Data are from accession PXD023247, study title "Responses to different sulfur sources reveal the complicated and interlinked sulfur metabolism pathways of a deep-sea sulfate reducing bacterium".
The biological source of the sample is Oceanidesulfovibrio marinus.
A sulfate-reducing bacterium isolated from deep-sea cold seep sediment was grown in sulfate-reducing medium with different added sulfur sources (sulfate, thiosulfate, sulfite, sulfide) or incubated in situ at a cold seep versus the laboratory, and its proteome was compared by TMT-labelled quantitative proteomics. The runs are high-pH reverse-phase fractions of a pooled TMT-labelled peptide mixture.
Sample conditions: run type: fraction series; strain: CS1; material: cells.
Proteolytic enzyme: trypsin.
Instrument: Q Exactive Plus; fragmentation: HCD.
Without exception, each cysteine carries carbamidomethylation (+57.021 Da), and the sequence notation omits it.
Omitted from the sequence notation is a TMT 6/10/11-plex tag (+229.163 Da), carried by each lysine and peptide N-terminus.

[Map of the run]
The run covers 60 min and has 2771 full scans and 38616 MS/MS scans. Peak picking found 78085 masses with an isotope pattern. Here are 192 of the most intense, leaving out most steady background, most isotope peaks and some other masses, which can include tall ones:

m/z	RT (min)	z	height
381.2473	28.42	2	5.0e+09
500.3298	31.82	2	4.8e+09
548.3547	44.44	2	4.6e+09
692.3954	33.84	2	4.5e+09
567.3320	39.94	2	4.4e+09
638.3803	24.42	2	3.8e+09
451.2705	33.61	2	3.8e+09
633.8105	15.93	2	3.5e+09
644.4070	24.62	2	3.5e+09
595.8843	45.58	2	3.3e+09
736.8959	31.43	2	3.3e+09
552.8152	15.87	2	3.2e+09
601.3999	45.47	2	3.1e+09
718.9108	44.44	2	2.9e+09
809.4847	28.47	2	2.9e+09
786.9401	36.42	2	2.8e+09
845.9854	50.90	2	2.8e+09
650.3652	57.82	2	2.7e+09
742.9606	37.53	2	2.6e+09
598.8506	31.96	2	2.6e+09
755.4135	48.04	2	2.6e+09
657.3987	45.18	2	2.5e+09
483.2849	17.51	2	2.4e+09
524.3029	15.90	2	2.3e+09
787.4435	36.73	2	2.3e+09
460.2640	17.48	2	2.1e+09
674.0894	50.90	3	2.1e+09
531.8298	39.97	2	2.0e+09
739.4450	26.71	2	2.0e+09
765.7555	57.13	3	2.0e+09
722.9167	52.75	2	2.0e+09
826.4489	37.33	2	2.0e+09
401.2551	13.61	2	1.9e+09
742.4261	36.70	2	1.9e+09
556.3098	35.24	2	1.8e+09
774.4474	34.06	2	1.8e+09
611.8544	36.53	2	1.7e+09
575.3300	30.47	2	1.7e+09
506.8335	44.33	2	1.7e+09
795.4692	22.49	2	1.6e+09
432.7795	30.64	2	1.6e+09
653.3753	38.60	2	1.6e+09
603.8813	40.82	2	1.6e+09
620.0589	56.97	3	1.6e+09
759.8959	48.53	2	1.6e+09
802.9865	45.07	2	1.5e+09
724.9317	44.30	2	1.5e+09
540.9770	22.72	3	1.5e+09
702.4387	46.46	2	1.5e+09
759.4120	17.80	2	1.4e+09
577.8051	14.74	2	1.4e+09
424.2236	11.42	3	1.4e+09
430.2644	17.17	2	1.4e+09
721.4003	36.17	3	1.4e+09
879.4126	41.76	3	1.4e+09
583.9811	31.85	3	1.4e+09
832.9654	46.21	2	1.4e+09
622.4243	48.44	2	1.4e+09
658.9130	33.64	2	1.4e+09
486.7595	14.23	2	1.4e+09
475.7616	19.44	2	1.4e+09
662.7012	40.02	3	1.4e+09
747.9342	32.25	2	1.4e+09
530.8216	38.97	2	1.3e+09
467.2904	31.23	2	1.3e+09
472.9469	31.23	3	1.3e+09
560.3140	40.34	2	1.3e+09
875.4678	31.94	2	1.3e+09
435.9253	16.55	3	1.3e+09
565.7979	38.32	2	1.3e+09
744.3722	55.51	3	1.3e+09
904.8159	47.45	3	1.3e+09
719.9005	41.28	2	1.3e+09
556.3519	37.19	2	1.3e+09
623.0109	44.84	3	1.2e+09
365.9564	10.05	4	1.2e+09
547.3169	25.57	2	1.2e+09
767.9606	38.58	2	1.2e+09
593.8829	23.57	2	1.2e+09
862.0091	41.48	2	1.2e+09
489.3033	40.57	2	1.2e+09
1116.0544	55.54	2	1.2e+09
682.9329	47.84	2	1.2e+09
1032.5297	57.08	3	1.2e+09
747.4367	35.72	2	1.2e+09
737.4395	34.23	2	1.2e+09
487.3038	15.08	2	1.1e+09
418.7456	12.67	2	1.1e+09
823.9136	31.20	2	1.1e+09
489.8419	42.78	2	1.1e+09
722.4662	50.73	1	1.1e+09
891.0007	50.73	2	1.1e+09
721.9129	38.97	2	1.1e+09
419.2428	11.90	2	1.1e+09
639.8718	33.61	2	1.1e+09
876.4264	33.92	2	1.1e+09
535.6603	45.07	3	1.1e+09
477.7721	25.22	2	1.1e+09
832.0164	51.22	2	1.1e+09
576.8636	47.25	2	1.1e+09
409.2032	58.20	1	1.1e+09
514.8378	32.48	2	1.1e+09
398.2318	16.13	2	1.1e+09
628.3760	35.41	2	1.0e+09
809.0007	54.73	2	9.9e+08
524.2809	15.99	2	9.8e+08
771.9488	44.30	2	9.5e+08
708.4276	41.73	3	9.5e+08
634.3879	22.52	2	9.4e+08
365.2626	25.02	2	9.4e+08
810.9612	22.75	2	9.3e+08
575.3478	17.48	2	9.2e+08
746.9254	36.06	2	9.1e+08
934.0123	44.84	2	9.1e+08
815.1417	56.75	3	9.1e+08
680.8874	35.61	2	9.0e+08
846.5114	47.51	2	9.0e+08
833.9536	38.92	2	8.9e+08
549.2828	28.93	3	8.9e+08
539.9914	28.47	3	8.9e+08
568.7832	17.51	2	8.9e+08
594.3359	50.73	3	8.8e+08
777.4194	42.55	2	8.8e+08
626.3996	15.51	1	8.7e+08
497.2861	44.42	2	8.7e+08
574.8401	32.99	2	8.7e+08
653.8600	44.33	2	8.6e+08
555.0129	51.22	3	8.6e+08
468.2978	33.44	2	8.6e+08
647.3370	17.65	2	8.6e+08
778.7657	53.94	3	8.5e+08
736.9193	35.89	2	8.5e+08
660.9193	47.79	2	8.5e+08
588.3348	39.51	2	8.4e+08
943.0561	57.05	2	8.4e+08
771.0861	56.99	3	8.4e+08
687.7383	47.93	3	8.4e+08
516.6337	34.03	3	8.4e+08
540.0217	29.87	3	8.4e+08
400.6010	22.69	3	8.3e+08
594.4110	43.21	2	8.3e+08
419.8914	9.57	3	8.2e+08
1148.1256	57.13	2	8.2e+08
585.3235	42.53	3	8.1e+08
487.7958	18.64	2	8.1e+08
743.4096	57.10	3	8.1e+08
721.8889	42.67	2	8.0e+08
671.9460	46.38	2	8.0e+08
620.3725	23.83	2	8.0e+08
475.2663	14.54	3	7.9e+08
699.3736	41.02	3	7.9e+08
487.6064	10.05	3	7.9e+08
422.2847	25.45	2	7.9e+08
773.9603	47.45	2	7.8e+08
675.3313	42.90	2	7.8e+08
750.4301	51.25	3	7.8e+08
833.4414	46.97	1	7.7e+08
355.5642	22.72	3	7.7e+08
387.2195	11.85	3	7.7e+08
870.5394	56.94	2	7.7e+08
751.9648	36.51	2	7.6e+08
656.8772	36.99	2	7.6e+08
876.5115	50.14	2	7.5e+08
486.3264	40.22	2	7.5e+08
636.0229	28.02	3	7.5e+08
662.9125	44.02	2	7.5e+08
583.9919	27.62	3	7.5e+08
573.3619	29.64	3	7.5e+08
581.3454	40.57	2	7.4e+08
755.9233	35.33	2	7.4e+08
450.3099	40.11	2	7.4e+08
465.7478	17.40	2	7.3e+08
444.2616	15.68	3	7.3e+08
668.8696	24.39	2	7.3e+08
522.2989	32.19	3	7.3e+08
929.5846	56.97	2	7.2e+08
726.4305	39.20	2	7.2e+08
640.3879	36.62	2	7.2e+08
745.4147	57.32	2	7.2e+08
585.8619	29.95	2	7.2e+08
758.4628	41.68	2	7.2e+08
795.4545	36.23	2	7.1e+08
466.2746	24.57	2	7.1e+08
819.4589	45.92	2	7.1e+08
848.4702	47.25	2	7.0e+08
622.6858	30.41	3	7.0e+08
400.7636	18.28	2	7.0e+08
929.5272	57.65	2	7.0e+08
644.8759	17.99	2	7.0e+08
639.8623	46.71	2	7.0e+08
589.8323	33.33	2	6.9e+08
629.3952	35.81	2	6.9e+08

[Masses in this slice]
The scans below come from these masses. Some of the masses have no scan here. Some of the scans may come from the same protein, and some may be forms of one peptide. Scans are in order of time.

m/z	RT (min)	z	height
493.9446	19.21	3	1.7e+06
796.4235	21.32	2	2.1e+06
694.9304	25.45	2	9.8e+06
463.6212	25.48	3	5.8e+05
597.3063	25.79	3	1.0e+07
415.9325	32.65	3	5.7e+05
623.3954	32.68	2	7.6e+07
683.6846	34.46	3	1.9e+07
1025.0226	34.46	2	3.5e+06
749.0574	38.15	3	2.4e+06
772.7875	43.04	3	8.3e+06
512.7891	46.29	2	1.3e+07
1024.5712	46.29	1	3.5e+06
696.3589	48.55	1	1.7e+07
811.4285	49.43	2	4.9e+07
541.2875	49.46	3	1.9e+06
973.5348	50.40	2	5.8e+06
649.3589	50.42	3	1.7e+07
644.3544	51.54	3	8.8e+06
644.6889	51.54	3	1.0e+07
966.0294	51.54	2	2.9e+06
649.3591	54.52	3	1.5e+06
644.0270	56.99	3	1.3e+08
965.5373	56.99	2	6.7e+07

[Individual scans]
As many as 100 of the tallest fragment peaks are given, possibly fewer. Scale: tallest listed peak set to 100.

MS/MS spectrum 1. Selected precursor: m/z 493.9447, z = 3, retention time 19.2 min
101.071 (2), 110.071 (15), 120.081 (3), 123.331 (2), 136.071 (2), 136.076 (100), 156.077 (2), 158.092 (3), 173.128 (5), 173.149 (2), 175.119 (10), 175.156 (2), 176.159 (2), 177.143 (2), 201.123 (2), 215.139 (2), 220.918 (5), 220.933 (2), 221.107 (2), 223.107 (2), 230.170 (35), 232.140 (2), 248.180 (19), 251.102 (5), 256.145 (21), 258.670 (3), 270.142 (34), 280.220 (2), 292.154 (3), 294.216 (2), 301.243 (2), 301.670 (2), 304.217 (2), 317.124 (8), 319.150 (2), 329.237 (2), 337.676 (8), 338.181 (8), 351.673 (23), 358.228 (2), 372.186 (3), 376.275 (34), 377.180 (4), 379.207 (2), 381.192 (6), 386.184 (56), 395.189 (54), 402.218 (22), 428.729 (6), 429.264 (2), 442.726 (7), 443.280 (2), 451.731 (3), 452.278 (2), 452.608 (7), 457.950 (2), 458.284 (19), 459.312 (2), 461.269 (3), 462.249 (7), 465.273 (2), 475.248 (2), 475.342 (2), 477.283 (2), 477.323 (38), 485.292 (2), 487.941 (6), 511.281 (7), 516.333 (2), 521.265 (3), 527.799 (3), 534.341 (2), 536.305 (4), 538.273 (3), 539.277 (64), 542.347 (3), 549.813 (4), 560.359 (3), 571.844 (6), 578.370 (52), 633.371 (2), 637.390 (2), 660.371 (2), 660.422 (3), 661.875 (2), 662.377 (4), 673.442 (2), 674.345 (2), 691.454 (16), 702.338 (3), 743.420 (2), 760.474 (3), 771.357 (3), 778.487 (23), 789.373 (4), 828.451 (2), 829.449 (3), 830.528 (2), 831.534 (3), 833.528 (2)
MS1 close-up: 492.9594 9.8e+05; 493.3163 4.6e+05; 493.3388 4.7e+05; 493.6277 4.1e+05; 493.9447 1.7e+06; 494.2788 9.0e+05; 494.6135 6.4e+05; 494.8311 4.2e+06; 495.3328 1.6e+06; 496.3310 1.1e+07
Peak assignments: y1 +K = 376.275; y2 +T = 477.323; y3 +T = 578.370; y4 +L = 691.454; y5 +S = 778.487; b2 +GD = 402.218; b3 +H = 539.277; b3++ = 270.142; b4 +Y = 702.338; b4++ = 351.673; b5 +S = 789.373; b5++ = 395.189; b6++ +L = 451.731; y2-H2O = 459.312; y3-H2O = 560.359; y4-H2O = 673.442; y5-H2O = 760.474; b3-H2O = 521.265; b5-H2O = 771.357; b5-H2O++ = 386.184; b6-H2O++ = 442.726; a3 = 511.281; a4 = 674.345; precursor-H2O+++ = 487.941; internal-SL-CO = 173.128; internal-SL = 201.123; internal-LT = 215.139; internal-YS-CO = 223.107; internal-YS = 251.102; imm(H) = 110.071; imm(Y) = 136.076; intact tag = 230.170
Leading candidate: GDHYSLTTK
ID confidence: 0.99
Protein: HAMP domain-containing protein (E8L03_10470, A0ABX6NFI5)

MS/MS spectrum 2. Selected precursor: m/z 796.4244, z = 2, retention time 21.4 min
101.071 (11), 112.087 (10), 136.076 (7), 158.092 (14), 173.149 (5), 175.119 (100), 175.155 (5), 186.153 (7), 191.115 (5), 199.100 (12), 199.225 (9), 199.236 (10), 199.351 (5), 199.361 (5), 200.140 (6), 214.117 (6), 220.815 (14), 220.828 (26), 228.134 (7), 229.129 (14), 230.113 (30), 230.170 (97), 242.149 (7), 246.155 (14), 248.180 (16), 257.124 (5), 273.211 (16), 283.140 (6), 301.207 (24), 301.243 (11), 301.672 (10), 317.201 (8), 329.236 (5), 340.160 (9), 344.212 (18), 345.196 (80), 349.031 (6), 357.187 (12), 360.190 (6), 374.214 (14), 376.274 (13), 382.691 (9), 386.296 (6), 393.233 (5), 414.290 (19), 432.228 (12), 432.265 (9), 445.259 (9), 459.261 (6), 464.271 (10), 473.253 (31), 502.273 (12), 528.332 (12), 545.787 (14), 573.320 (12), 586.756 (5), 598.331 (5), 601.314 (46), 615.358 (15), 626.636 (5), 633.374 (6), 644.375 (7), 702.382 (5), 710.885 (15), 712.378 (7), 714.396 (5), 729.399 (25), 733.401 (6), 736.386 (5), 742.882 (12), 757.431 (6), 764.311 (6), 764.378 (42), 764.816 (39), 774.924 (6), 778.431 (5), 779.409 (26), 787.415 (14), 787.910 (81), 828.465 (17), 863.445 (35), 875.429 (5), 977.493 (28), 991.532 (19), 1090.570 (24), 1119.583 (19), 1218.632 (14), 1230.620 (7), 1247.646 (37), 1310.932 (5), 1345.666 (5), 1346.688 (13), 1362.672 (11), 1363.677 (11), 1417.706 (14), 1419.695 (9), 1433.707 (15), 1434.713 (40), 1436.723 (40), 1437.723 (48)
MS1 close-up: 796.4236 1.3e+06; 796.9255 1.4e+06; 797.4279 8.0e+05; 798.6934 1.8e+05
Peak assignments: y1 +R = 175.119; y2 +A = 246.155; y3 +Q = 374.214; y4 +Q = 502.273; y5 +L = 615.358; y6 +N = 729.399; y7 +V = 828.465; y8 +Y = 991.532; y9 +Q = 1119.583; y10 +Q = 1247.646; b1 +N[Deamidated] = 345.196; b2 +Q = 473.253; b3 +Q = 601.314; b4 +Y = 764.378; b5 +V = 863.445; b6 +N = 977.493; b7 +L = 1090.570; b8 +Q = 1218.632; b9 +Q = 1346.688; y1-NH3 = 158.092; y2-NH3 = 229.129; y3-NH3 = 357.187; y5-NH3 = 598.331; y6-NH3 = 712.378; y10-NH3 = 1230.620; a1 = 317.201; a2 = 445.259; a3 = 573.320; a4 = 736.386; precursor-H2O++ = 787.415; precursor-NH3++ = 787.910; internal-NL-CO = 200.140; internal-VN = 214.117; internal-NL = 228.134; internal-LQ = 242.149; internal-QQ = 257.124; imm(Q) = 101.071; imm(R-NH3) = 112.087; imm(Y) = 136.076; intact tag = 230.170
Leading candidate: N[Deamidated]QQYVNLQQAR
ID confidence: 0.99
Protein: HAMP domain-containing protein (E8L03_10470, A0ABX6NFI5)

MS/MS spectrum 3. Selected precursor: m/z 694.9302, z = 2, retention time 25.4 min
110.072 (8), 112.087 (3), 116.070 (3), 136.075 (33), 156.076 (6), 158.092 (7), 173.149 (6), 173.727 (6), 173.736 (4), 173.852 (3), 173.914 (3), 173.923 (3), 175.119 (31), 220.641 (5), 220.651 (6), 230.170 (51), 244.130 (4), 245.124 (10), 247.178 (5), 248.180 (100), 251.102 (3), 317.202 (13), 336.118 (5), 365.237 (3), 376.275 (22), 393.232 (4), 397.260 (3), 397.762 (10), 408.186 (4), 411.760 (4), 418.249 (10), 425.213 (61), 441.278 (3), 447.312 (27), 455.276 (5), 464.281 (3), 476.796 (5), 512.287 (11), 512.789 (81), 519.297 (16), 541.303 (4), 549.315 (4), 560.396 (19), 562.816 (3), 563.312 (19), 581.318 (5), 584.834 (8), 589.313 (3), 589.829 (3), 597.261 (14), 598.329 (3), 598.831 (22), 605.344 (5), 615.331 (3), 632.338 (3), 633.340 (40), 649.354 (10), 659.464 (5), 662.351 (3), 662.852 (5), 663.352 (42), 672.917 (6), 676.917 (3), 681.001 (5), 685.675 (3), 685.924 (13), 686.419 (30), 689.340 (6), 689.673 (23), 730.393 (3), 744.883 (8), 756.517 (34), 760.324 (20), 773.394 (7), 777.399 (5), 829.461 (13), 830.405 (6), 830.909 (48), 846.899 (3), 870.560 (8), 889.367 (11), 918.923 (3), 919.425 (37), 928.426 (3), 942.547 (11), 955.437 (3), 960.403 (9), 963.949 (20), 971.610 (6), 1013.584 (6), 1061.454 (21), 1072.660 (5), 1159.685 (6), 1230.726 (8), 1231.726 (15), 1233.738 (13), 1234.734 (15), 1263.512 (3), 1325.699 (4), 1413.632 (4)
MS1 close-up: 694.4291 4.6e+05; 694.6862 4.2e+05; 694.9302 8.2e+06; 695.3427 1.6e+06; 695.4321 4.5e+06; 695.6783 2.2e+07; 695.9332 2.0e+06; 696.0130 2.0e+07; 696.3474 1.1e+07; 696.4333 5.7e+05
Peak assignments: y1 +K = 376.275; y2 +A = 447.312; y3 +I = 560.396; y4 +V = 659.464; y5 +P = 756.517; y6 +N = 870.560; y7 +T = 971.610; y8 +T = 1072.660; b1 +S = 317.202; b2 +T = 418.249; b3 +T = 519.297; b4 +N = 633.340; b5 +P = 730.393; b6 +V = 829.461; b7 +I = 942.547; b8 +A = 1013.584; b4-H2O = 615.331; a4 = 605.344; precursor-H2O++ = 685.924; precursor-NH3++ = 686.419; intact tag = 230.170
Leading candidate: STTNPVIAK
ID confidence: 0.99
Protein: HAMP domain-containing protein (E8L03_10470, A0ABX6NFI5)

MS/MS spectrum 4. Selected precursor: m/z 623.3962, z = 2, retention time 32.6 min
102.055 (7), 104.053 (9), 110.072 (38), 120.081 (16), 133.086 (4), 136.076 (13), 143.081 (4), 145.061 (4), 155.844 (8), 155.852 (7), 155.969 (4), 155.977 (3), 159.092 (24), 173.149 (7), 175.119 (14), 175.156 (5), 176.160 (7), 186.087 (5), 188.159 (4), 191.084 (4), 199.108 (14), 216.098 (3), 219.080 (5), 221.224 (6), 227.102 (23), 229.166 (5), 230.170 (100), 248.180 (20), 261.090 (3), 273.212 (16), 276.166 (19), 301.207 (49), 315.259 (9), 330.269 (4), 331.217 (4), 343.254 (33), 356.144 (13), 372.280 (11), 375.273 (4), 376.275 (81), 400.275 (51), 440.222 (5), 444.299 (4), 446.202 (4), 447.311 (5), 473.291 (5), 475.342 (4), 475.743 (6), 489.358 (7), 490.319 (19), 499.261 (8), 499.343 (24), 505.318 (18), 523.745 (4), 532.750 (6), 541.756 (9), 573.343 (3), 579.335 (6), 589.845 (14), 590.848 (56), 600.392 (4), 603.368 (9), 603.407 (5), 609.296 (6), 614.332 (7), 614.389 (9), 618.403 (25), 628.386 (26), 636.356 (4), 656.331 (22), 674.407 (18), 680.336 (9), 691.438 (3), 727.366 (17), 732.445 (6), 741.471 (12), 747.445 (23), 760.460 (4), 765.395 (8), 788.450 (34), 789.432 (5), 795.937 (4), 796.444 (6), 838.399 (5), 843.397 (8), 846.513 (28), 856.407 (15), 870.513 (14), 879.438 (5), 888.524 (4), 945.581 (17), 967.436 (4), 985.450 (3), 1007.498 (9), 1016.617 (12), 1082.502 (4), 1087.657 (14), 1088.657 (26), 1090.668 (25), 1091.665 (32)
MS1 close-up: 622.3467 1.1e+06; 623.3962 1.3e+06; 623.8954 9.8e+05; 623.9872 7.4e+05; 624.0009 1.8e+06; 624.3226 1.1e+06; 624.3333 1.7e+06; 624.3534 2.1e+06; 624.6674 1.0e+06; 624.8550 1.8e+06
Peak assignments: y1 +K = 376.275; y2 +E = 505.318; y3 +L = 618.403; y4 +E = 747.445; y5 +V = 846.513; y6 +V = 945.581; y6++ = 473.291; b1 +A = 301.207; b2 +V = 400.275; b3 +V = 499.343; b4 +E = 628.386; b5 +L = 741.471; b6 +E = 870.513; y3-H2O = 600.392; a1 = 273.212; a2 = 372.280; precursor-H2O++ = 614.389; imm(E) = 102.055; intact tag = 230.170
Leading candidate: AVVELEK
ID confidence: 0.99
Protein: HAMP domain-containing protein (E8L03_10470, A0ABX6NFI5)

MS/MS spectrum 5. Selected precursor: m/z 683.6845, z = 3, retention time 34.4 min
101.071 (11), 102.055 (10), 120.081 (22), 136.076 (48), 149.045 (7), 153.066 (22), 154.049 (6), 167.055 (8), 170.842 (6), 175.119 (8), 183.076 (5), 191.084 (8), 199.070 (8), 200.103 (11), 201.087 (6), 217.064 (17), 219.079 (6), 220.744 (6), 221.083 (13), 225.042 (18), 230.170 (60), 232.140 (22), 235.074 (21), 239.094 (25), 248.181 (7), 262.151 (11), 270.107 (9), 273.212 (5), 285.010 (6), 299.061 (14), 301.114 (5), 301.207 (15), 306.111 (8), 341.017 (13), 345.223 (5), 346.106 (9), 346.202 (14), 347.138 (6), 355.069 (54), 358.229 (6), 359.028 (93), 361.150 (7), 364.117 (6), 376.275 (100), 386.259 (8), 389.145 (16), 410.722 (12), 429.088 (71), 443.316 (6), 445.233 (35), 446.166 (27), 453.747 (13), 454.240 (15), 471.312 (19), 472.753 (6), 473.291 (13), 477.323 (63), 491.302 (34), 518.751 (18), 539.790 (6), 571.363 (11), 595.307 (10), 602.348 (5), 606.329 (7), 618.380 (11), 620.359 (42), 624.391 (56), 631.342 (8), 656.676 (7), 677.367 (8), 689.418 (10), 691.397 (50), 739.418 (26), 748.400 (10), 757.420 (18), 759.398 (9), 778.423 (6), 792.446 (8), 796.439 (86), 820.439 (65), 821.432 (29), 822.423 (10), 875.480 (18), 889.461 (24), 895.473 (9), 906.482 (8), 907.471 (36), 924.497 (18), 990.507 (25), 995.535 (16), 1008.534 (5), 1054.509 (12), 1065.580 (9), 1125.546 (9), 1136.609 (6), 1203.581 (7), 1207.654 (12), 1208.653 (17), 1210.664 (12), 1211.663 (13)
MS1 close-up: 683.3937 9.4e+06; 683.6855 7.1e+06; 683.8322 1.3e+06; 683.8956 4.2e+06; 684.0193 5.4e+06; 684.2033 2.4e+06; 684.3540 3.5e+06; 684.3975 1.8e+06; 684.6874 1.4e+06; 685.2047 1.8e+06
Peak assignments: y1 +K = 376.275; y2 +T = 477.323; y3 +F = 624.391; y4 +D = 739.418; y5 +G = 796.439; y6 +Q = 924.497; y7 +A = 995.535; b2 +GV = 386.259; b3 +S = 473.291; b4 +F = 620.359; b5 +A = 691.397; b6 +E = 820.439; b7 +S = 907.471; b8 +M[Oxidation] = 1054.509; b9 +A = 1125.546; y5-H2O = 778.423; y6-H2O = 906.482; y6-H2O++ = 453.747; y6-NH3++ = 454.240; b4-H2O = 602.348; b7-H2O = 889.461; a6 = 792.446; internal-QGD = 301.114; internal-SM[Oxidation]A = 306.111; internal-ESM[Oxidation]-H2O = 346.106; internal-M[Oxidation]AQ = 347.138; internal-ESM[Oxidation] = 364.117; imm(Q) = 101.071; imm(E) = 102.055; imm(F) = 120.081; intact tag = 230.170
Leading candidate: GVSFAESM[Oxidation]AQGDFTK
ID confidence: 0.99
Protein: HAMP domain-containing protein (E8L03_10470, A0ABX6NFI5)
Likely also present: AGLFAADDK, 2+, precursor 683.39. Ions: b2 = 358.229; b3 = 471.312; y2 = 491.302; y3 = 606.329; b4 = 618.380; y4 = 677.367; b5 = 689.418; y5 = 748.400; b7 = 875.480; y6 = 895.473; b8 = 990.507; y8 = 1065.580

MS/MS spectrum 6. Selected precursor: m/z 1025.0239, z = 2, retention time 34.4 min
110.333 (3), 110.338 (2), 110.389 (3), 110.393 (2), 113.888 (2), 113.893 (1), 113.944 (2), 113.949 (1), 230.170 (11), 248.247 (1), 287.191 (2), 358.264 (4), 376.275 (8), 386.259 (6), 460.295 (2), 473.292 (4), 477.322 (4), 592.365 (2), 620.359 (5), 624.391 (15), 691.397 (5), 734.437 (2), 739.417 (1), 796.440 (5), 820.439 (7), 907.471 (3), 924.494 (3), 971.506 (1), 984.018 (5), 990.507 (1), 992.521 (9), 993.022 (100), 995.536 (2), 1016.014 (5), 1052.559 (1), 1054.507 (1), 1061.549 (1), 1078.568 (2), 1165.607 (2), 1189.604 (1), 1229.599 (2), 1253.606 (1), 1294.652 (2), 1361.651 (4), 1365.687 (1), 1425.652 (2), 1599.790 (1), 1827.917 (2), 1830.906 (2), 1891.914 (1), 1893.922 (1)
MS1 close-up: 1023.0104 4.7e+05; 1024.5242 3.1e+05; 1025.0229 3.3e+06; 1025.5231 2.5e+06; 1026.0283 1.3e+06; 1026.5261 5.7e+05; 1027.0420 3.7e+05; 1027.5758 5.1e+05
Same neutral mass as scan 5, at another charge and at about the same time. The peaks in common include scan 5's b8, y1, y2, y3, y4, y5, y6 and y7.
Peak assignments: y1 +K = 376.275; y2 +T = 477.322; y3 +F = 624.391; y4 +D = 739.417; y5 +G = 796.440; y6 +Q = 924.494; y7 +A = 995.536; y9 +SM[Oxidation] = 1229.599; b1 +G = 287.191; b2 +V = 386.259; b3 +S = 473.292; b4 +F = 620.359; b5 +A = 691.397; b6 +E = 820.439; b7 +S = 907.471; b8 +M[Oxidation] = 1054.507; b10 +AQ = 1253.606; b12 +GD = 1425.652; y2-NH3 = 460.295; y8-CH4SO = 1078.568; y9-CH4SO = 1165.607; y10-CH4SO = 1294.652; y11-CH4SO = 1365.687; y13-CH4SO = 1599.790; b8-CH4SO = 990.507; b9-CH4SO = 1061.549; b10-CH4SO = 1189.604; b12-CH4SO = 1361.651; a2 = 358.264; a4 = 592.365; precursor-CH4SO++ = 993.022; precursor-H2O++ = 1016.014; intact tag = 230.170
Leading candidate: GVSFAESM[Oxidation]AQGDFTK
ID confidence: 0.99
Protein: HAMP domain-containing protein (E8L03_10470, A0ABX6NFI5)

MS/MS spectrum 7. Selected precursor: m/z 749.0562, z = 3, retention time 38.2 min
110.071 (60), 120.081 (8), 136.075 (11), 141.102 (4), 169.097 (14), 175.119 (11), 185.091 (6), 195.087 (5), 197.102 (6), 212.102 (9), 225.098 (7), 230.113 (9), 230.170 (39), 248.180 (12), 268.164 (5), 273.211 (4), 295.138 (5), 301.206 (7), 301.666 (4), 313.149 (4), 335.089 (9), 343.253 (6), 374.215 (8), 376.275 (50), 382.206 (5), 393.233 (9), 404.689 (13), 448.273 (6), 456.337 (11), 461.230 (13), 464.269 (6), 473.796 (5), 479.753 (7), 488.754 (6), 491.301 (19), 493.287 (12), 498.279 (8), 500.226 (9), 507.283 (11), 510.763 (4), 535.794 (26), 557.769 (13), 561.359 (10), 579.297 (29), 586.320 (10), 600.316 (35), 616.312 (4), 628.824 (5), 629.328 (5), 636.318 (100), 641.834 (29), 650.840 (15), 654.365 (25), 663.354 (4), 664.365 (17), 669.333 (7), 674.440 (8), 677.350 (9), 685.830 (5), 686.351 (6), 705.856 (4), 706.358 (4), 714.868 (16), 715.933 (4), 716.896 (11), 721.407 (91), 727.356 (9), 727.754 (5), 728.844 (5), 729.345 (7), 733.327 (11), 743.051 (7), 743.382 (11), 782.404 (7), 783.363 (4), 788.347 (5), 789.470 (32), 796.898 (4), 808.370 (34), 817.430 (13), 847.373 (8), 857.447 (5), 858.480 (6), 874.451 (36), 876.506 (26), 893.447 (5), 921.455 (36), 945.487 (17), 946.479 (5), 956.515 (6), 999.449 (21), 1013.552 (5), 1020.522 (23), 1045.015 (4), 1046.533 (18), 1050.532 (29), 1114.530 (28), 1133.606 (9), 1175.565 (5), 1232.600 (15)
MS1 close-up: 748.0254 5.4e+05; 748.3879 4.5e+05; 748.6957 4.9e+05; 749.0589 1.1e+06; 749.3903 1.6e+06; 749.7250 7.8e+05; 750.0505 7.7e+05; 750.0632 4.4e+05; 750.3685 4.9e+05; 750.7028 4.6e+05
Peak assignments: y1 +K = 376.275; y2 +D = 491.301; y3 +Y = 654.365; y4 +Y = 817.430; y5 +G = 874.451; y6 +A = 945.487; y7 +T = 1046.533; y8 +E = 1175.565; y9 +G = 1232.600; y11++ +SH = 728.844; b1 +A = 301.206; b2 +F = 448.273; b3 +L = 561.359; b4 +L = 674.440; b5 +D = 789.470; b6 +S = 876.506; b7 +H = 1013.552; b7++ = 507.283; b8++ +G = 535.794; b9++ +E = 600.316; b10++ +T = 650.840; b11++ +A = 686.351; b12++ +G = 714.868; b7-H2O++ = 498.279; b10-H2O++ = 641.834; b11-H2O++ = 677.350; b12-H2O++ = 705.856; a1 = 273.211; precursor-H2O+++ = 743.051; precursor-NH3+++ = 743.382; internal-HG = 195.087; internal-SH-CO = 197.102; internal-TAG-H2O = 212.102; internal-SH = 225.098; internal-TAG = 230.113; imm(H) = 110.071; imm(F) = 120.081; imm(Y) = 136.075; intact tag = 230.170; b12-H2O++ iso1 = 706.358; y11++ iso1 = 729.345
Leading candidate: AFLLDSHGETAGYYDK
ID confidence: 0.99
Protein: Apolipoprotein N-acyltransferase (lnt, A0ABX6NBS0)

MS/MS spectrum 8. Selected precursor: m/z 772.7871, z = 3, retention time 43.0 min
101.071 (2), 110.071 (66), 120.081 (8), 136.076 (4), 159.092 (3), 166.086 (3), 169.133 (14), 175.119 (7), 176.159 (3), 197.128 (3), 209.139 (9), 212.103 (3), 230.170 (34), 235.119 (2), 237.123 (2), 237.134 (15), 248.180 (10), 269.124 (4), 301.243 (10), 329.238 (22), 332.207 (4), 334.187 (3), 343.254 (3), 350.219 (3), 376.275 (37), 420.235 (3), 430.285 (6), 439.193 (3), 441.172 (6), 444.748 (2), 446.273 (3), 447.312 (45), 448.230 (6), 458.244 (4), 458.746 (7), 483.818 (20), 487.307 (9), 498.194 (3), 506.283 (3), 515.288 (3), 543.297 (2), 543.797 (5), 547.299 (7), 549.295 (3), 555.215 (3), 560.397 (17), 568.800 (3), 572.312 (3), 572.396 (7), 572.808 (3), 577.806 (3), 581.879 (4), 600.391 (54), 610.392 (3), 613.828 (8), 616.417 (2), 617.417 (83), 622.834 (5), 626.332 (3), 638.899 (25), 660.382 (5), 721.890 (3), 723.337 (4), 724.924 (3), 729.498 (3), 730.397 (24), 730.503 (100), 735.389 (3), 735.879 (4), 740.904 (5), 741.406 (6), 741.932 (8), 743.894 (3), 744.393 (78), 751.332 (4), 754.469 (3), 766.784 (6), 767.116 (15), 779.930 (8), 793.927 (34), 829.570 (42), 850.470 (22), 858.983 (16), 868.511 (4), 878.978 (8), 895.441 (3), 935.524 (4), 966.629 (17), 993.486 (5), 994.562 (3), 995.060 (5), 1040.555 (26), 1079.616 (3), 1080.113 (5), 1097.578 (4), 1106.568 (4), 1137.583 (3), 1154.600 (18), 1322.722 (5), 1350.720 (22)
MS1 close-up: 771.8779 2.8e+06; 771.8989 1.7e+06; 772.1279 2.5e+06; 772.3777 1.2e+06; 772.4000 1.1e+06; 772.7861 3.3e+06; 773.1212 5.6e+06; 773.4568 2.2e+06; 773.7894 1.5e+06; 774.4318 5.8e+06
Peak assignments: y1 +K = 376.275; y2 +A = 447.312; y3 +I = 560.397; y4 +G = 617.417; y5 +L = 730.503; y6 +V = 829.570; y7 +H = 966.629; y7++ = 483.818; y9++ +PV = 581.879; y10++ +G = 610.392; y11++ +G = 638.899; y13++ +GD = 724.924; y16++ +PGN = 858.983; y19++ +TGL = 994.562; b1 +V = 329.238; b2 +T = 430.285; b3 +G = 487.307; b4 +L = 600.391; b6 +PG = 754.469; b7 +N = 868.511; b9 +GD = 1040.555; b10 +G = 1097.578; b11 +G = 1154.600; b13 +PV = 1350.720; b14++ +H = 744.393; b15++ +V = 793.927; b16++ +L = 850.470; b17++ +G = 878.978; b18++ +I = 935.524; b11-NH3 = 1137.583; b14-H2O++ = 735.389; b14-NH3++ = 735.879; a1 = 301.243; a4 = 572.396; a13 = 1322.722; precursor-H2O+++ = 766.784; precursor-NH3+++ = 767.116; internal-PV-CO = 169.133; internal-PV = 197.128; internal-VH-CO = 209.139; internal-GGP = 212.103; internal-VH = 237.134; internal-PGN = 269.124; internal-PVH = 334.187; internal-HVL = 350.219; internal-PGNGD = 441.172; internal-PGNGDG = 498.194; imm(H) = 110.071; intact tag = 230.170; y19++ iso1 = 995.060
Leading candidate: VTGLPGNGDGGPVHVLGIAK
ID confidence: 0.99
Protein: Arginine biosynthesis bifunctional protein ArgJ (argJ, A0ABX6NF04)

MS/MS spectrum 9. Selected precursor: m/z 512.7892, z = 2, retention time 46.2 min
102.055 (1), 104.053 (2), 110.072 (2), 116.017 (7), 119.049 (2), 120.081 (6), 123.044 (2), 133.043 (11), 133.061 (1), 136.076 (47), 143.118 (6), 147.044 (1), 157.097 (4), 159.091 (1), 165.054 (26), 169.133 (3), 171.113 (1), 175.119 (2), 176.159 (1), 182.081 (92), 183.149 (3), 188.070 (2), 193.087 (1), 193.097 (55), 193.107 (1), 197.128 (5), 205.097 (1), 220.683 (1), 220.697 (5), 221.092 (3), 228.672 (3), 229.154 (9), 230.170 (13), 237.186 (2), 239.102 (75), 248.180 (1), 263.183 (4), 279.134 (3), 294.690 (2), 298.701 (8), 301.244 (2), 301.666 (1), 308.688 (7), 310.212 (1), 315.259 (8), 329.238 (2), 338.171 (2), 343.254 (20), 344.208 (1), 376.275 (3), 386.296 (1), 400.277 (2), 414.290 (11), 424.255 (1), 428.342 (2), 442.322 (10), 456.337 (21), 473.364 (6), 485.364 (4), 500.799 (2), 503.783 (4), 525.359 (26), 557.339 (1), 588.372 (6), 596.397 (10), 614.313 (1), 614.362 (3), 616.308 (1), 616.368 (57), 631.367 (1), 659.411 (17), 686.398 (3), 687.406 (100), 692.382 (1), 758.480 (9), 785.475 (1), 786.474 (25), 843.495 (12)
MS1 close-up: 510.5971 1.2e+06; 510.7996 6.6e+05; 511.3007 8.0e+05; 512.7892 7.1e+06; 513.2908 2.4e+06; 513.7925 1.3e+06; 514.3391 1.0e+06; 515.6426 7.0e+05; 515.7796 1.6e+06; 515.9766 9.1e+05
Peak assignments: y1 +Y = 182.081; y2 +G = 239.102; y3 +V = 338.171; b1 +I = 343.254; b2 +L = 456.337; b3 +C = 616.368; b4 +A = 687.406; b5 +V = 786.474; b6 +G = 843.495; y2-H2O = 221.092; a1 = 315.259; a2 = 428.342; a3 = 588.372; a4 = 659.411; a5 = 758.480; precursor-H2O++ = 503.783; internal-AV-CO = 143.118; internal-VG = 157.097; internal-AV = 171.113; imm(C(cam)) = 133.043; imm(Y) = 136.076; intact tag = 230.170
Leading candidate: ILCAVGY
ID confidence: 0.99
Protein: Arginine biosynthesis bifunctional protein ArgJ (argJ, A0ABX6NF04)

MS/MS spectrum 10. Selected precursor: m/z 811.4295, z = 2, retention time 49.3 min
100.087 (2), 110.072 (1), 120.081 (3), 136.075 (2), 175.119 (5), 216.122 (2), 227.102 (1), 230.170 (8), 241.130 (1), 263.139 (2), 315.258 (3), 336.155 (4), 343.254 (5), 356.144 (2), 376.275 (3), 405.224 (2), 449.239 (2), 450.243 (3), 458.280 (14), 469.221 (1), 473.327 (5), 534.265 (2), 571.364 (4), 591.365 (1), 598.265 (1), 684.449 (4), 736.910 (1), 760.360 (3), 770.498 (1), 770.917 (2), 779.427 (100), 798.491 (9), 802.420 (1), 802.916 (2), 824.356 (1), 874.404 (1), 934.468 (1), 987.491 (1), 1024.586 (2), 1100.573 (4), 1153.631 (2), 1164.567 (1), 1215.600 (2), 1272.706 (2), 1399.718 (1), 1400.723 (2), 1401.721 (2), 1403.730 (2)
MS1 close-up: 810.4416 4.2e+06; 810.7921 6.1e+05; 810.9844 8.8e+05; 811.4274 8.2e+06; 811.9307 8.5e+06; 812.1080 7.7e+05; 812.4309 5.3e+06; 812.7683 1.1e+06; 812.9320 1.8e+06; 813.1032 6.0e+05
Peak assignments: y1 +R = 175.119; y3 +FM[Oxidation] = 469.221; y4 +E = 598.265; y6 +PE = 824.356; y9 +ILN = 1164.567; b1 +L = 343.254; b2 +D = 458.280; b3 +I = 571.364; b4 +L = 684.449; b5 +N = 798.491; b7 +PE = 1024.586; b8 +E = 1153.631; y3-CH4SO = 405.224; y4-CH4SO = 534.265; y6-CH4SO = 760.360; y7-CH4SO = 874.404; y8-CH4SO = 987.491; y9-CH4SO = 1100.573; y10-CH4SO = 1215.600; a1 = 315.258; a5 = 770.498; precursor-CH4SO++ = 779.427; precursor-H2O++ = 802.420; precursor-NH3++ = 802.916; internal-PEE = 356.144; imm(F) = 120.081; intact tag = 230.170
Leading candidate: LDILNPEEFM[Oxidation]R
ID confidence: 0.99
Protein: HAMP domain-containing protein (E8L03_10470, A0ABX6NFI5)

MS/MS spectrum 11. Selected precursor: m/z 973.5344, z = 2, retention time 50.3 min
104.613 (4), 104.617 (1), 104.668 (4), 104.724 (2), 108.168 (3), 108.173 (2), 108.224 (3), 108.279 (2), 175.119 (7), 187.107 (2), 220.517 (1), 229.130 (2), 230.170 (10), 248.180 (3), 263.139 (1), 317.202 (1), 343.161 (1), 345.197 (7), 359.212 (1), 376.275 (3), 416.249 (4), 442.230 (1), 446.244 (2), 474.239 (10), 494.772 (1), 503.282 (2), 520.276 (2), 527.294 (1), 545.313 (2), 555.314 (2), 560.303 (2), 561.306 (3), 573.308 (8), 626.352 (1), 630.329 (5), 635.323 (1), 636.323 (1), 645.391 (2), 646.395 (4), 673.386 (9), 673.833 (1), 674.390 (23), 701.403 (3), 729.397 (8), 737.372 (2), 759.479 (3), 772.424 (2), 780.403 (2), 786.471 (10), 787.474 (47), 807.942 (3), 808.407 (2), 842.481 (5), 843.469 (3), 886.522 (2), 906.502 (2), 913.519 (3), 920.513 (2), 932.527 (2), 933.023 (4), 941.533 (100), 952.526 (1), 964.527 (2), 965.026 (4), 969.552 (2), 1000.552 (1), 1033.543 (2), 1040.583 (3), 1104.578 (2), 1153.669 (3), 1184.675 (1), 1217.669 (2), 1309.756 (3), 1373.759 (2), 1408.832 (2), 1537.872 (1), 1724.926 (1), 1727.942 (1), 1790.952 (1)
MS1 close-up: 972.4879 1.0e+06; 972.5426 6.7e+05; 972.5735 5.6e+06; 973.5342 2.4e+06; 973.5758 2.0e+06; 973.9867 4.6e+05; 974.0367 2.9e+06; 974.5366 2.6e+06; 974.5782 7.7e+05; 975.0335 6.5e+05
Peak assignments: y1 +R = 175.119; y9 = 1033.543; y10 +A = 1104.578; y11 +L = 1217.669; y13 +GV = 1373.759; b1 +D = 345.197; b2 +E = 474.239; b3 +V = 573.308; b4 +G = 630.329; b5 +V = 729.397; b6 +L = 842.481; b7 +A = 913.519; b8 +S = 1000.552; b10 +AL = 1184.675; y9-CH4SO = 969.552; y10-CH4SO = 1040.583; y11-CH4SO = 1153.669; y13-CH4SO = 1309.756; y14-CH4SO = 1408.832; y15-CH4SO = 1537.872; a1 = 317.202; a2 = 446.244; a3 = 545.313; a5 = 701.403; precursor-CH4SO++ = 941.533; precursor-H2O++ = 964.527; precursor-NH3++ = 965.026; intact tag = 230.170
Leading candidate: DEVGVLASALNNM[Oxidation]VLR
ID confidence: 0.99
Protein: HAMP domain-containing protein (E8L03_10470, A0ABX6NFI5)

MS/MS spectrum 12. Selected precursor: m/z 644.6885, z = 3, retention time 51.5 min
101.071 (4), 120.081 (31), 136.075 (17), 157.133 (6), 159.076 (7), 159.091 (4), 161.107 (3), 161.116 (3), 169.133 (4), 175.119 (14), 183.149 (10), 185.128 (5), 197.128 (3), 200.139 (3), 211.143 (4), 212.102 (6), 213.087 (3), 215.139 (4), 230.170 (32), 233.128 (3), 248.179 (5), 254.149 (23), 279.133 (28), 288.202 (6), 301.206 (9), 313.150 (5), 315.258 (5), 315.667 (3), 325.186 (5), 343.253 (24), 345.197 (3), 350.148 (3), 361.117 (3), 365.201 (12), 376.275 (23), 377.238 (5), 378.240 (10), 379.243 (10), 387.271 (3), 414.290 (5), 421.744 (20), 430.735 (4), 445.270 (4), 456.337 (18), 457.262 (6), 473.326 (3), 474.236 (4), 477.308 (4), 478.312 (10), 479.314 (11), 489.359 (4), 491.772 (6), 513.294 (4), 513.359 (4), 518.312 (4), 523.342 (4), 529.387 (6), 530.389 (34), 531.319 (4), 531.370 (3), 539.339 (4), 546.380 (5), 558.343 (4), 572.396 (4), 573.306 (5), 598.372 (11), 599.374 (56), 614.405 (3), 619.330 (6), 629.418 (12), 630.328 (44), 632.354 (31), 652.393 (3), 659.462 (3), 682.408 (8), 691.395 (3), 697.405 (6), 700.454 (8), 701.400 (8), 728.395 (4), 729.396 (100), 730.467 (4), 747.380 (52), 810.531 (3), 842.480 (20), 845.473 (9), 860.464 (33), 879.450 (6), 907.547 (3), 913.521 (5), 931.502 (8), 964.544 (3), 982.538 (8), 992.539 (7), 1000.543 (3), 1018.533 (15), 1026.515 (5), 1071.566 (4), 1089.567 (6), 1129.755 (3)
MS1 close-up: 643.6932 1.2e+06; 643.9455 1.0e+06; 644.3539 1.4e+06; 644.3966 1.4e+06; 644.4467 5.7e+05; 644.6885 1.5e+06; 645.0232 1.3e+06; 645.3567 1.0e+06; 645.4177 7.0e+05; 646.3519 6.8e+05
Peak assignments: y1 +R = 175.119; y2 +L = 288.202; y3 +V = 387.271; y4 +M = 518.312; y5 +N = 632.354; y6 +N[Deamidated] = 747.380; y7 +L = 860.464; y7++ = 430.735; y8 +A = 931.502; y9 +S = 1018.533; y10 +A = 1089.567; b1 +D = 345.197; b2 +E = 474.236; b3 +V = 573.306; b4 +G = 630.328; b5 +V = 729.396; b6 +L = 842.480; b7 +A = 913.521; b8 +S = 1000.543; y10-H2O = 1071.566; b8-H2O = 982.538; a5 = 701.400; internal-N[Deamidated]NM = 361.117; intact tag = 230.170
Leading candidate: DEVGVLASALN[Deamidated]NMVLR as its M+1 isotope
ID confidence: 0.90
Protein: HAMP domain-containing protein (E8L03_10470, A0ABX6NFI5)

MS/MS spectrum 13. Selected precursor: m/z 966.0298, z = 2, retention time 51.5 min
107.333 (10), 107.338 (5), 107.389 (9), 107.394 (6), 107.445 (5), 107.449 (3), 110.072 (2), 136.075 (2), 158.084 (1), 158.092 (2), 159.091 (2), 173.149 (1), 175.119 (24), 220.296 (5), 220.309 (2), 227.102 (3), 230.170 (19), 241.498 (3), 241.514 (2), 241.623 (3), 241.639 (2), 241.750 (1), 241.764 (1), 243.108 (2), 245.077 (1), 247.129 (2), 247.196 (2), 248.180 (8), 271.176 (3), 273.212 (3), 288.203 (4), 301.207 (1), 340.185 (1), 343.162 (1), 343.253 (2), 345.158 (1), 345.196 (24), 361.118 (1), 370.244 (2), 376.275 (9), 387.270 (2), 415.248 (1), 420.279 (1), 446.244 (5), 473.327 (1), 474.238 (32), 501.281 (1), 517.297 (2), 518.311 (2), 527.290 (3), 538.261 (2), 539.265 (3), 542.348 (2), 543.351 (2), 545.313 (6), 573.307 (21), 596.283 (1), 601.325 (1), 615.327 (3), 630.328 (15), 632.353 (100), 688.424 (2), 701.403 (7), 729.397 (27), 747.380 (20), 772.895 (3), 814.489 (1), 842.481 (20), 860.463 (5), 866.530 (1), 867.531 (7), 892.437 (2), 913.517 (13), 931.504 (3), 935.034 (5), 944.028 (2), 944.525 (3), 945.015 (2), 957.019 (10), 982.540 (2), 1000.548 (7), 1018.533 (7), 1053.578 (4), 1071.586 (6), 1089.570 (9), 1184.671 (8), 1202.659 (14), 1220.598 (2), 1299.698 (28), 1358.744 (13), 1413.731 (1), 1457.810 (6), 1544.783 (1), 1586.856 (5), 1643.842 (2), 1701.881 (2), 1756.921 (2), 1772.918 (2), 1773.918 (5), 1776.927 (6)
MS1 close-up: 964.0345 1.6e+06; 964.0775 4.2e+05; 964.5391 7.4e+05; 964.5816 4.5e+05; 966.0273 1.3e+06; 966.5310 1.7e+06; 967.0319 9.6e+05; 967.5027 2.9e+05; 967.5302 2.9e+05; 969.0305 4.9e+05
Compared with scan 11, this peptide measures about 15.01 Da lighter. Recurring here: that scan's b3, b4, b5, b6, b7, b8, b10 and y1. Shifted by that mass: scan 11's y9 to 1018.533, y10 to 1089.570, y11 to 1202.659, y13 to 1358.744.
Peak assignments: y1 +R = 175.119; y2 +L = 288.203; y3 +V = 387.270; y4 +M = 518.311; y5 +N = 632.353; y6 +N[Deamidated] = 747.380; y7 +L = 860.463; y8 +A = 931.504; y9 +S = 1018.533; y10 +A = 1089.570; y11 +L = 1202.659; y13 +GV = 1358.744; y14 +V = 1457.810; y15 +E = 1586.856; b1 +D = 345.196; b2 +E = 474.238; b3 +V = 573.307; b4 +G = 630.328; b5 +V = 729.397; b6 +L = 842.481; b7 +A = 913.517; b8 +S = 1000.548; b9 +A = 1071.586; b10 +L = 1184.671; b11 +N[Deamidated] = 1299.698; b12 +N = 1413.731; b13 +M = 1544.783; b14 +V = 1643.842; b15 +L = 1756.921; y1-NH3 = 158.092; y2-NH3 = 271.176; y3-NH3 = 370.244; y4-NH3 = 501.281; y5-NH3 = 615.327; b8-H2O = 982.540; b9-H2O = 1053.578; a2 = 446.244; a3 = 545.313; a5 = 701.403; a6 = 814.489; precursor-H2O++ = 957.019; internal-LN[Deamidated]N = 343.162; internal-NMV = 345.158; internal-N[Deamidated]NM = 361.118; intact tag = 230.170
Leading candidate: DEVGVLASALN[Deamidated]NMVLR
ID confidence: 0.99
Protein: HAMP domain-containing protein (E8L03_10470, A0ABX6NFI5)

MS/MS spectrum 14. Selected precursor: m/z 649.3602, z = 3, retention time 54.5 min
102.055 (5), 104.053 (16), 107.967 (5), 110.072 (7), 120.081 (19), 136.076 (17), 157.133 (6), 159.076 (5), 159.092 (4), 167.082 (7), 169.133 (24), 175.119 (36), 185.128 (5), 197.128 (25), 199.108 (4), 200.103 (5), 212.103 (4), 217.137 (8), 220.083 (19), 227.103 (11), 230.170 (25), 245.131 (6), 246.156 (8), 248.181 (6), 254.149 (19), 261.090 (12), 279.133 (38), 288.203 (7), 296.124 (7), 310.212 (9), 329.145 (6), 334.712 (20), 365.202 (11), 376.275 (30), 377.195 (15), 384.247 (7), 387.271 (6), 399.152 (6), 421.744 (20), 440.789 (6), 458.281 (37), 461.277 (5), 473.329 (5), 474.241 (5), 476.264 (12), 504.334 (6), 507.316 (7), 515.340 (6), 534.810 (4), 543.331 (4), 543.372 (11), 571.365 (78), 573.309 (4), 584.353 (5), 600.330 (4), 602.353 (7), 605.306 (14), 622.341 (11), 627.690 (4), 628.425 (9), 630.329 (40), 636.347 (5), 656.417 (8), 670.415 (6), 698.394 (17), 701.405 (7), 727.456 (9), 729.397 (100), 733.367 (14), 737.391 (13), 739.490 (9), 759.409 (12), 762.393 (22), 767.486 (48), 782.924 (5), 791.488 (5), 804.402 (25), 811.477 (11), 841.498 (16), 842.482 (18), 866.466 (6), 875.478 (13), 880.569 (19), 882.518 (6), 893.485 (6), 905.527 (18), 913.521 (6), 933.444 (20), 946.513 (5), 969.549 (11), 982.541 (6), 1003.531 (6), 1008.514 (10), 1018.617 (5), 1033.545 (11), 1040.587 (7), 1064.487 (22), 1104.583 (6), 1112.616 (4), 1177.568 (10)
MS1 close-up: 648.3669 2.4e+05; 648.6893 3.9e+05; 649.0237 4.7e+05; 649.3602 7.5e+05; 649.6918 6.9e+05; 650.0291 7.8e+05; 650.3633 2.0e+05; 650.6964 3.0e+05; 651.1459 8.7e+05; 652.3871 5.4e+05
The same neutral mass as scan 11, in a different charge state, but 4 min later. The peaks in common include that scan's b3, b4, b5, b6, b7, y1, y9 and y10.
Peak assignments: y1 +R = 175.119; y2 +L = 288.203; y3 +V = 387.271; y6 +NNM[Oxidation] = 762.393; y7 +L = 875.478; y8 +A = 946.513; y9 +S = 1033.545; y10 +A = 1104.583; b2 +DE = 474.241; b3 +V = 573.309; b4 +G = 630.329; b5 +V = 729.397; b6 +L = 842.482; b7 +A = 913.521; y5-CH4SO = 584.353; y6-CH4SO = 698.394; y7-CH4SO = 811.477; y8-CH4SO = 882.518; y9-CH4SO = 969.549; y10-CH4SO = 1040.587; y11-H2O++ = 600.330; b8-H2O = 982.541; a5 = 701.405; imm(E) = 102.055; imm(M) = 104.053; intact tag = 230.170
Leading candidate: DEVGVLASALNNM[Oxidation]VLR
ID confidence: 0.99
Protein: HAMP domain-containing protein (E8L03_10470, A0ABX6NFI5)
Likely also present: IEALANVDGVTSIFNR, 3+, precursor 650.03. Ions: b3 = 543.331; y5 = 636.347; b4 = 656.417; b5 = 727.456; y6 = 737.391; b6 = 841.498; y8 = 893.485; y9 = 1008.514; b9 = 1112.616

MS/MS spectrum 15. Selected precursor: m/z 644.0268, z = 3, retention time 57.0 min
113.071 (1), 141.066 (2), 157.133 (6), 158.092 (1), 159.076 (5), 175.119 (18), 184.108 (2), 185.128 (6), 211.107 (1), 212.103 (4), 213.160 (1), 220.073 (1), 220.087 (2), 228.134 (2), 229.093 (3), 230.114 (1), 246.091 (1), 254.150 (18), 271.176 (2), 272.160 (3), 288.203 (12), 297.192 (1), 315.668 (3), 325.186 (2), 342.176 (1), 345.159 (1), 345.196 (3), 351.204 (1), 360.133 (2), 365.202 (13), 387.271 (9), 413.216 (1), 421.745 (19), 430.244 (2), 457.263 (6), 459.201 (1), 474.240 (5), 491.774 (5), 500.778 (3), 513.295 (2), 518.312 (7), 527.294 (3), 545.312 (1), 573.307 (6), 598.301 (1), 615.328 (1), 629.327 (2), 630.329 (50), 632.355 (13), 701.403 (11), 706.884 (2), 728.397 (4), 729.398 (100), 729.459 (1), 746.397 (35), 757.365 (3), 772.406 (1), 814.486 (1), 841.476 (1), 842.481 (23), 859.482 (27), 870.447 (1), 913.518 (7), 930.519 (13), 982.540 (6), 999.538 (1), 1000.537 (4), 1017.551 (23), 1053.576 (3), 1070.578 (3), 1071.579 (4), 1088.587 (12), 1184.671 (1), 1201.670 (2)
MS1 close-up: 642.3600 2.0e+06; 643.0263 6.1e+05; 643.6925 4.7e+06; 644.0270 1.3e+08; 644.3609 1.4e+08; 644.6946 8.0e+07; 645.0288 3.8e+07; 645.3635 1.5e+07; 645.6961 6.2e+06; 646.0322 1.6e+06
Against scan 13, this peptide measures about 0.99 Da lighter. The peaks in common include scan 13's b7, b9, b10, y1, y2, y3, y4 and y5. Shifted by that mass: that scan's y6 to 746.397, y7 to 859.482, y8 to 930.519, y9 to 1017.551, y10 to 1088.587.
Peak assignments: y1 +R = 175.119; y2 +L = 288.203; y3 +V = 387.271; y4 +M = 518.312; y5 +N = 632.355; y6 +N = 746.397; y7 +L = 859.482; y7++ = 430.244; y8 +A = 930.519; y9 +S = 1017.551; y10 +A = 1088.587; y11 +L = 1201.670; b1 +D = 345.196; b2 +E = 474.240; b3 +V = 573.307; b4 +G = 630.329; b5 +V = 729.398; b6 +L = 842.481; b7 +A = 913.518; b9 +SA = 1071.579; b10 +L = 1184.671; y1-NH3 = 158.092; y2-NH3 = 271.176; y5-NH3 = 615.328; y9-H2O = 999.538; y10-H2O = 1070.578; b8-H2O = 982.540; b9-H2O = 1053.576; a3 = 545.312; a5 = 701.403; a6 = 814.486; internal-AS-H2O = 141.066; internal-LA-CO = 157.133; internal-AS = 159.076; internal-LA = 185.128; internal-ASA-H2O = 212.103; internal-VL = 213.160; internal-LN = 228.134; internal-NN = 229.093; internal-ASA = 230.114; internal-NM = 246.091; internal-LAS-H2O = 254.150; internal-LAS = 272.160; internal-LNN = 342.176; internal-NMV = 345.159; internal-NNM = 360.133; internal-ALNN = 413.216; internal-NNMV = 459.201
Leading candidate: DEVGVLASALNNMVLR
ID confidence: 0.99
Protein: HAMP domain-containing protein (E8L03_10470, A0ABX6NFI5)

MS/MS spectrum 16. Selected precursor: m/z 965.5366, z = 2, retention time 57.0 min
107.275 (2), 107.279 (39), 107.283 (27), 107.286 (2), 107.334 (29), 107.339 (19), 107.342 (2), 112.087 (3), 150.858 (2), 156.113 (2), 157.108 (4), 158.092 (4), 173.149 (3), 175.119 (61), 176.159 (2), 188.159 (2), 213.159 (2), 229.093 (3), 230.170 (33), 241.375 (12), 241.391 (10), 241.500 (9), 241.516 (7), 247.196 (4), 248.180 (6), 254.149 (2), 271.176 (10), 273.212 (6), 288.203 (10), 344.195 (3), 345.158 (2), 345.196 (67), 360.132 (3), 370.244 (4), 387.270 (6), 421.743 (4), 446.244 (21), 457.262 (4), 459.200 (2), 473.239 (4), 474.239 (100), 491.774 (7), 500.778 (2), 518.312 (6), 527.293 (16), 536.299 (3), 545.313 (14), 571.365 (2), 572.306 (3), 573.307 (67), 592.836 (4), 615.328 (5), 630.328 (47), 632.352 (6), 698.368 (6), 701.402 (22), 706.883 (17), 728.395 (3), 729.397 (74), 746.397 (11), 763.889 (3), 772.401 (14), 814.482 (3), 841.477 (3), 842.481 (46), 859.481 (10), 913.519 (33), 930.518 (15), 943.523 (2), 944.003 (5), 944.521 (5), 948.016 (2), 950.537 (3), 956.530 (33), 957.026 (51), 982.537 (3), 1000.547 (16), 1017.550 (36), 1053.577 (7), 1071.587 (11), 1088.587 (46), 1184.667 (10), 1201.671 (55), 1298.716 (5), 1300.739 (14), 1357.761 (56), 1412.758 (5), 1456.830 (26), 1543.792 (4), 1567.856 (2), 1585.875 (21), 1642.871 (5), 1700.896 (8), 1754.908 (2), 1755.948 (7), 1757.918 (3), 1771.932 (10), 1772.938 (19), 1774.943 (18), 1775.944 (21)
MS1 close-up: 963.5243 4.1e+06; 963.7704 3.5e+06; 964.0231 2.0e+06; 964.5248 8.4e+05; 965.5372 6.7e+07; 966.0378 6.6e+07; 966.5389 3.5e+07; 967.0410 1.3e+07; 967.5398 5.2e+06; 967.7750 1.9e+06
The same neutral mass as scan 15, in a different charge state and at about the same time. Recurring here: that scan's y4, y5, y6, y7, y8, y9, y10 and y11.
Peak assignments: y1 +R = 175.119; y2 +L = 288.203; y3 +V = 387.270; y4 +M = 518.312; y5 +N = 632.352; y6 +N = 746.397; y7 +L = 859.481; y8 +A = 930.518; y9 +S = 1017.550; y10 +A = 1088.587; y11 +L = 1201.671; y12 +V = 1300.739; y13 +G = 1357.761; y14 +V = 1456.830; y15 +E = 1585.875; b1 +D = 345.196; b2 +E = 474.239; b3 +V = 573.307; b4 +G = 630.328; b5 +V = 729.397; b6 +L = 842.481; b7 +A = 913.519; b8 +S = 1000.547; b9 +A = 1071.587; b10 +L = 1184.667; b11 +N = 1298.716; b12 +N = 1412.758; b13 +M = 1543.792; b14 +V = 1642.871; b15 +L = 1755.948; y1-H2O = 157.108; y1-NH3 = 158.092; y2-NH3 = 271.176; y3-NH3 = 370.244; y5-NH3 = 615.328; y15-H2O = 1567.856; b8-H2O = 982.537; b9-H2O = 1053.577; a2 = 446.244; a3 = 545.313; a5 = 701.402; a6 = 814.482; precursor-H2O++ = 956.530; precursor-NH3++ = 957.026; internal-VL = 213.159; internal-NN = 229.093; internal-NMV = 345.158; internal-NNM = 360.132; internal-NNMV = 459.200; imm(R-NH3) = 112.087; intact tag = 230.170
Leading candidate: DEVGVLASALNNMVLR
ID confidence: 0.99
Protein: HAMP domain-containing protein (E8L03_10470, A0ABX6NFI5)

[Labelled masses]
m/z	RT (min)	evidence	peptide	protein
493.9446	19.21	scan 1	GDHYSLTTK	HAMP domain-containing protein (A0ABX6NFI5)
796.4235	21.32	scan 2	N[Deamidated]QQYVNLQQAR	HAMP domain-containing protein (A0ABX6NFI5)
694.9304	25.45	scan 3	STTNPVIAK	HAMP domain-containing protein (A0ABX6NFI5)
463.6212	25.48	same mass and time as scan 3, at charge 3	STTNPVIAK	HAMP domain-containing protein (A0ABX6NFI5)
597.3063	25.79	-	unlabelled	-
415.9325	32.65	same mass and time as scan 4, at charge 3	AVVELEK	HAMP domain-containing protein (A0ABX6NFI5)
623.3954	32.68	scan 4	AVVELEK	HAMP domain-containing protein (A0ABX6NFI5)
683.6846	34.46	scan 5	GVSFAESM[Oxidation]AQGDFTK	HAMP domain-containing protein (A0ABX6NFI5)
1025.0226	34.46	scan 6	GVSFAESM[Oxidation]AQGDFTK	HAMP domain-containing protein (A0ABX6NFI5)
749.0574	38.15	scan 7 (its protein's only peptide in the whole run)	AFLLDSHGETAGYYDK	lnt (rests on one peptide)
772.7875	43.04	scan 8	VTGLPGNGDGGPVHVLGIAK	argJ
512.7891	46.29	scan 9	ILCAVGY	argJ
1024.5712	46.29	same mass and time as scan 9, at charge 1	ILCAVGY	argJ
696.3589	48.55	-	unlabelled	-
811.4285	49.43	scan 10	LDILNPEEFM[Oxidation]R	HAMP domain-containing protein (A0ABX6NFI5)
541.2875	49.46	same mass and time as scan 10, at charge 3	LDILNPEEFM[Oxidation]R	HAMP domain-containing protein (A0ABX6NFI5)
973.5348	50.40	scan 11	DEVGVLASALNNM[Oxidation]VLR	HAMP domain-containing protein (A0ABX6NFI5)
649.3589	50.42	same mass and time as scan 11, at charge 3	DEVGVLASALNNM[Oxidation]VLR	HAMP domain-containing protein (A0ABX6NFI5)
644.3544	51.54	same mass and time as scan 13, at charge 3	DEVGVLASALN[Deamidated]NMVLR	HAMP domain-containing protein (A0ABX6NFI5)
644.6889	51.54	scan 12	DEVGVLASALN[Deamidated]NMVLR as its M+1 isotope	HAMP domain-containing protein (A0ABX6NFI5)
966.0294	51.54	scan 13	DEVGVLASALN[Deamidated]NMVLR	HAMP domain-containing protein (A0ABX6NFI5)
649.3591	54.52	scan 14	DEVGVLASALNNM[Oxidation]VLR	HAMP domain-containing protein (A0ABX6NFI5)
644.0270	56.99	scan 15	DEVGVLASALNNMVLR	HAMP domain-containing protein (A0ABX6NFI5)
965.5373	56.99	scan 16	DEVGVLASALNNMVLR	HAMP domain-containing protein (A0ABX6NFI5)

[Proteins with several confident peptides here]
- Scans 1, 2, 3, 4, 5, 6, 10, 11, 12, 13, 14, 15 and 16: 7 peptides of HAMP domain-containing protein (E8L03_10470, A0ABX6NFI5). These scans cover residues 81-91, 141-151, 158-166, 196-204, 286-292, 348-362 and 370-385 of its 685 residues.
- Scans 8 and 9: 2 peptides of Arginine biosynthesis bifunctional protein ArgJ (argJ, A0ABX6NF04). These scans cover residues 157-176 and 316-322 of its 398 residues.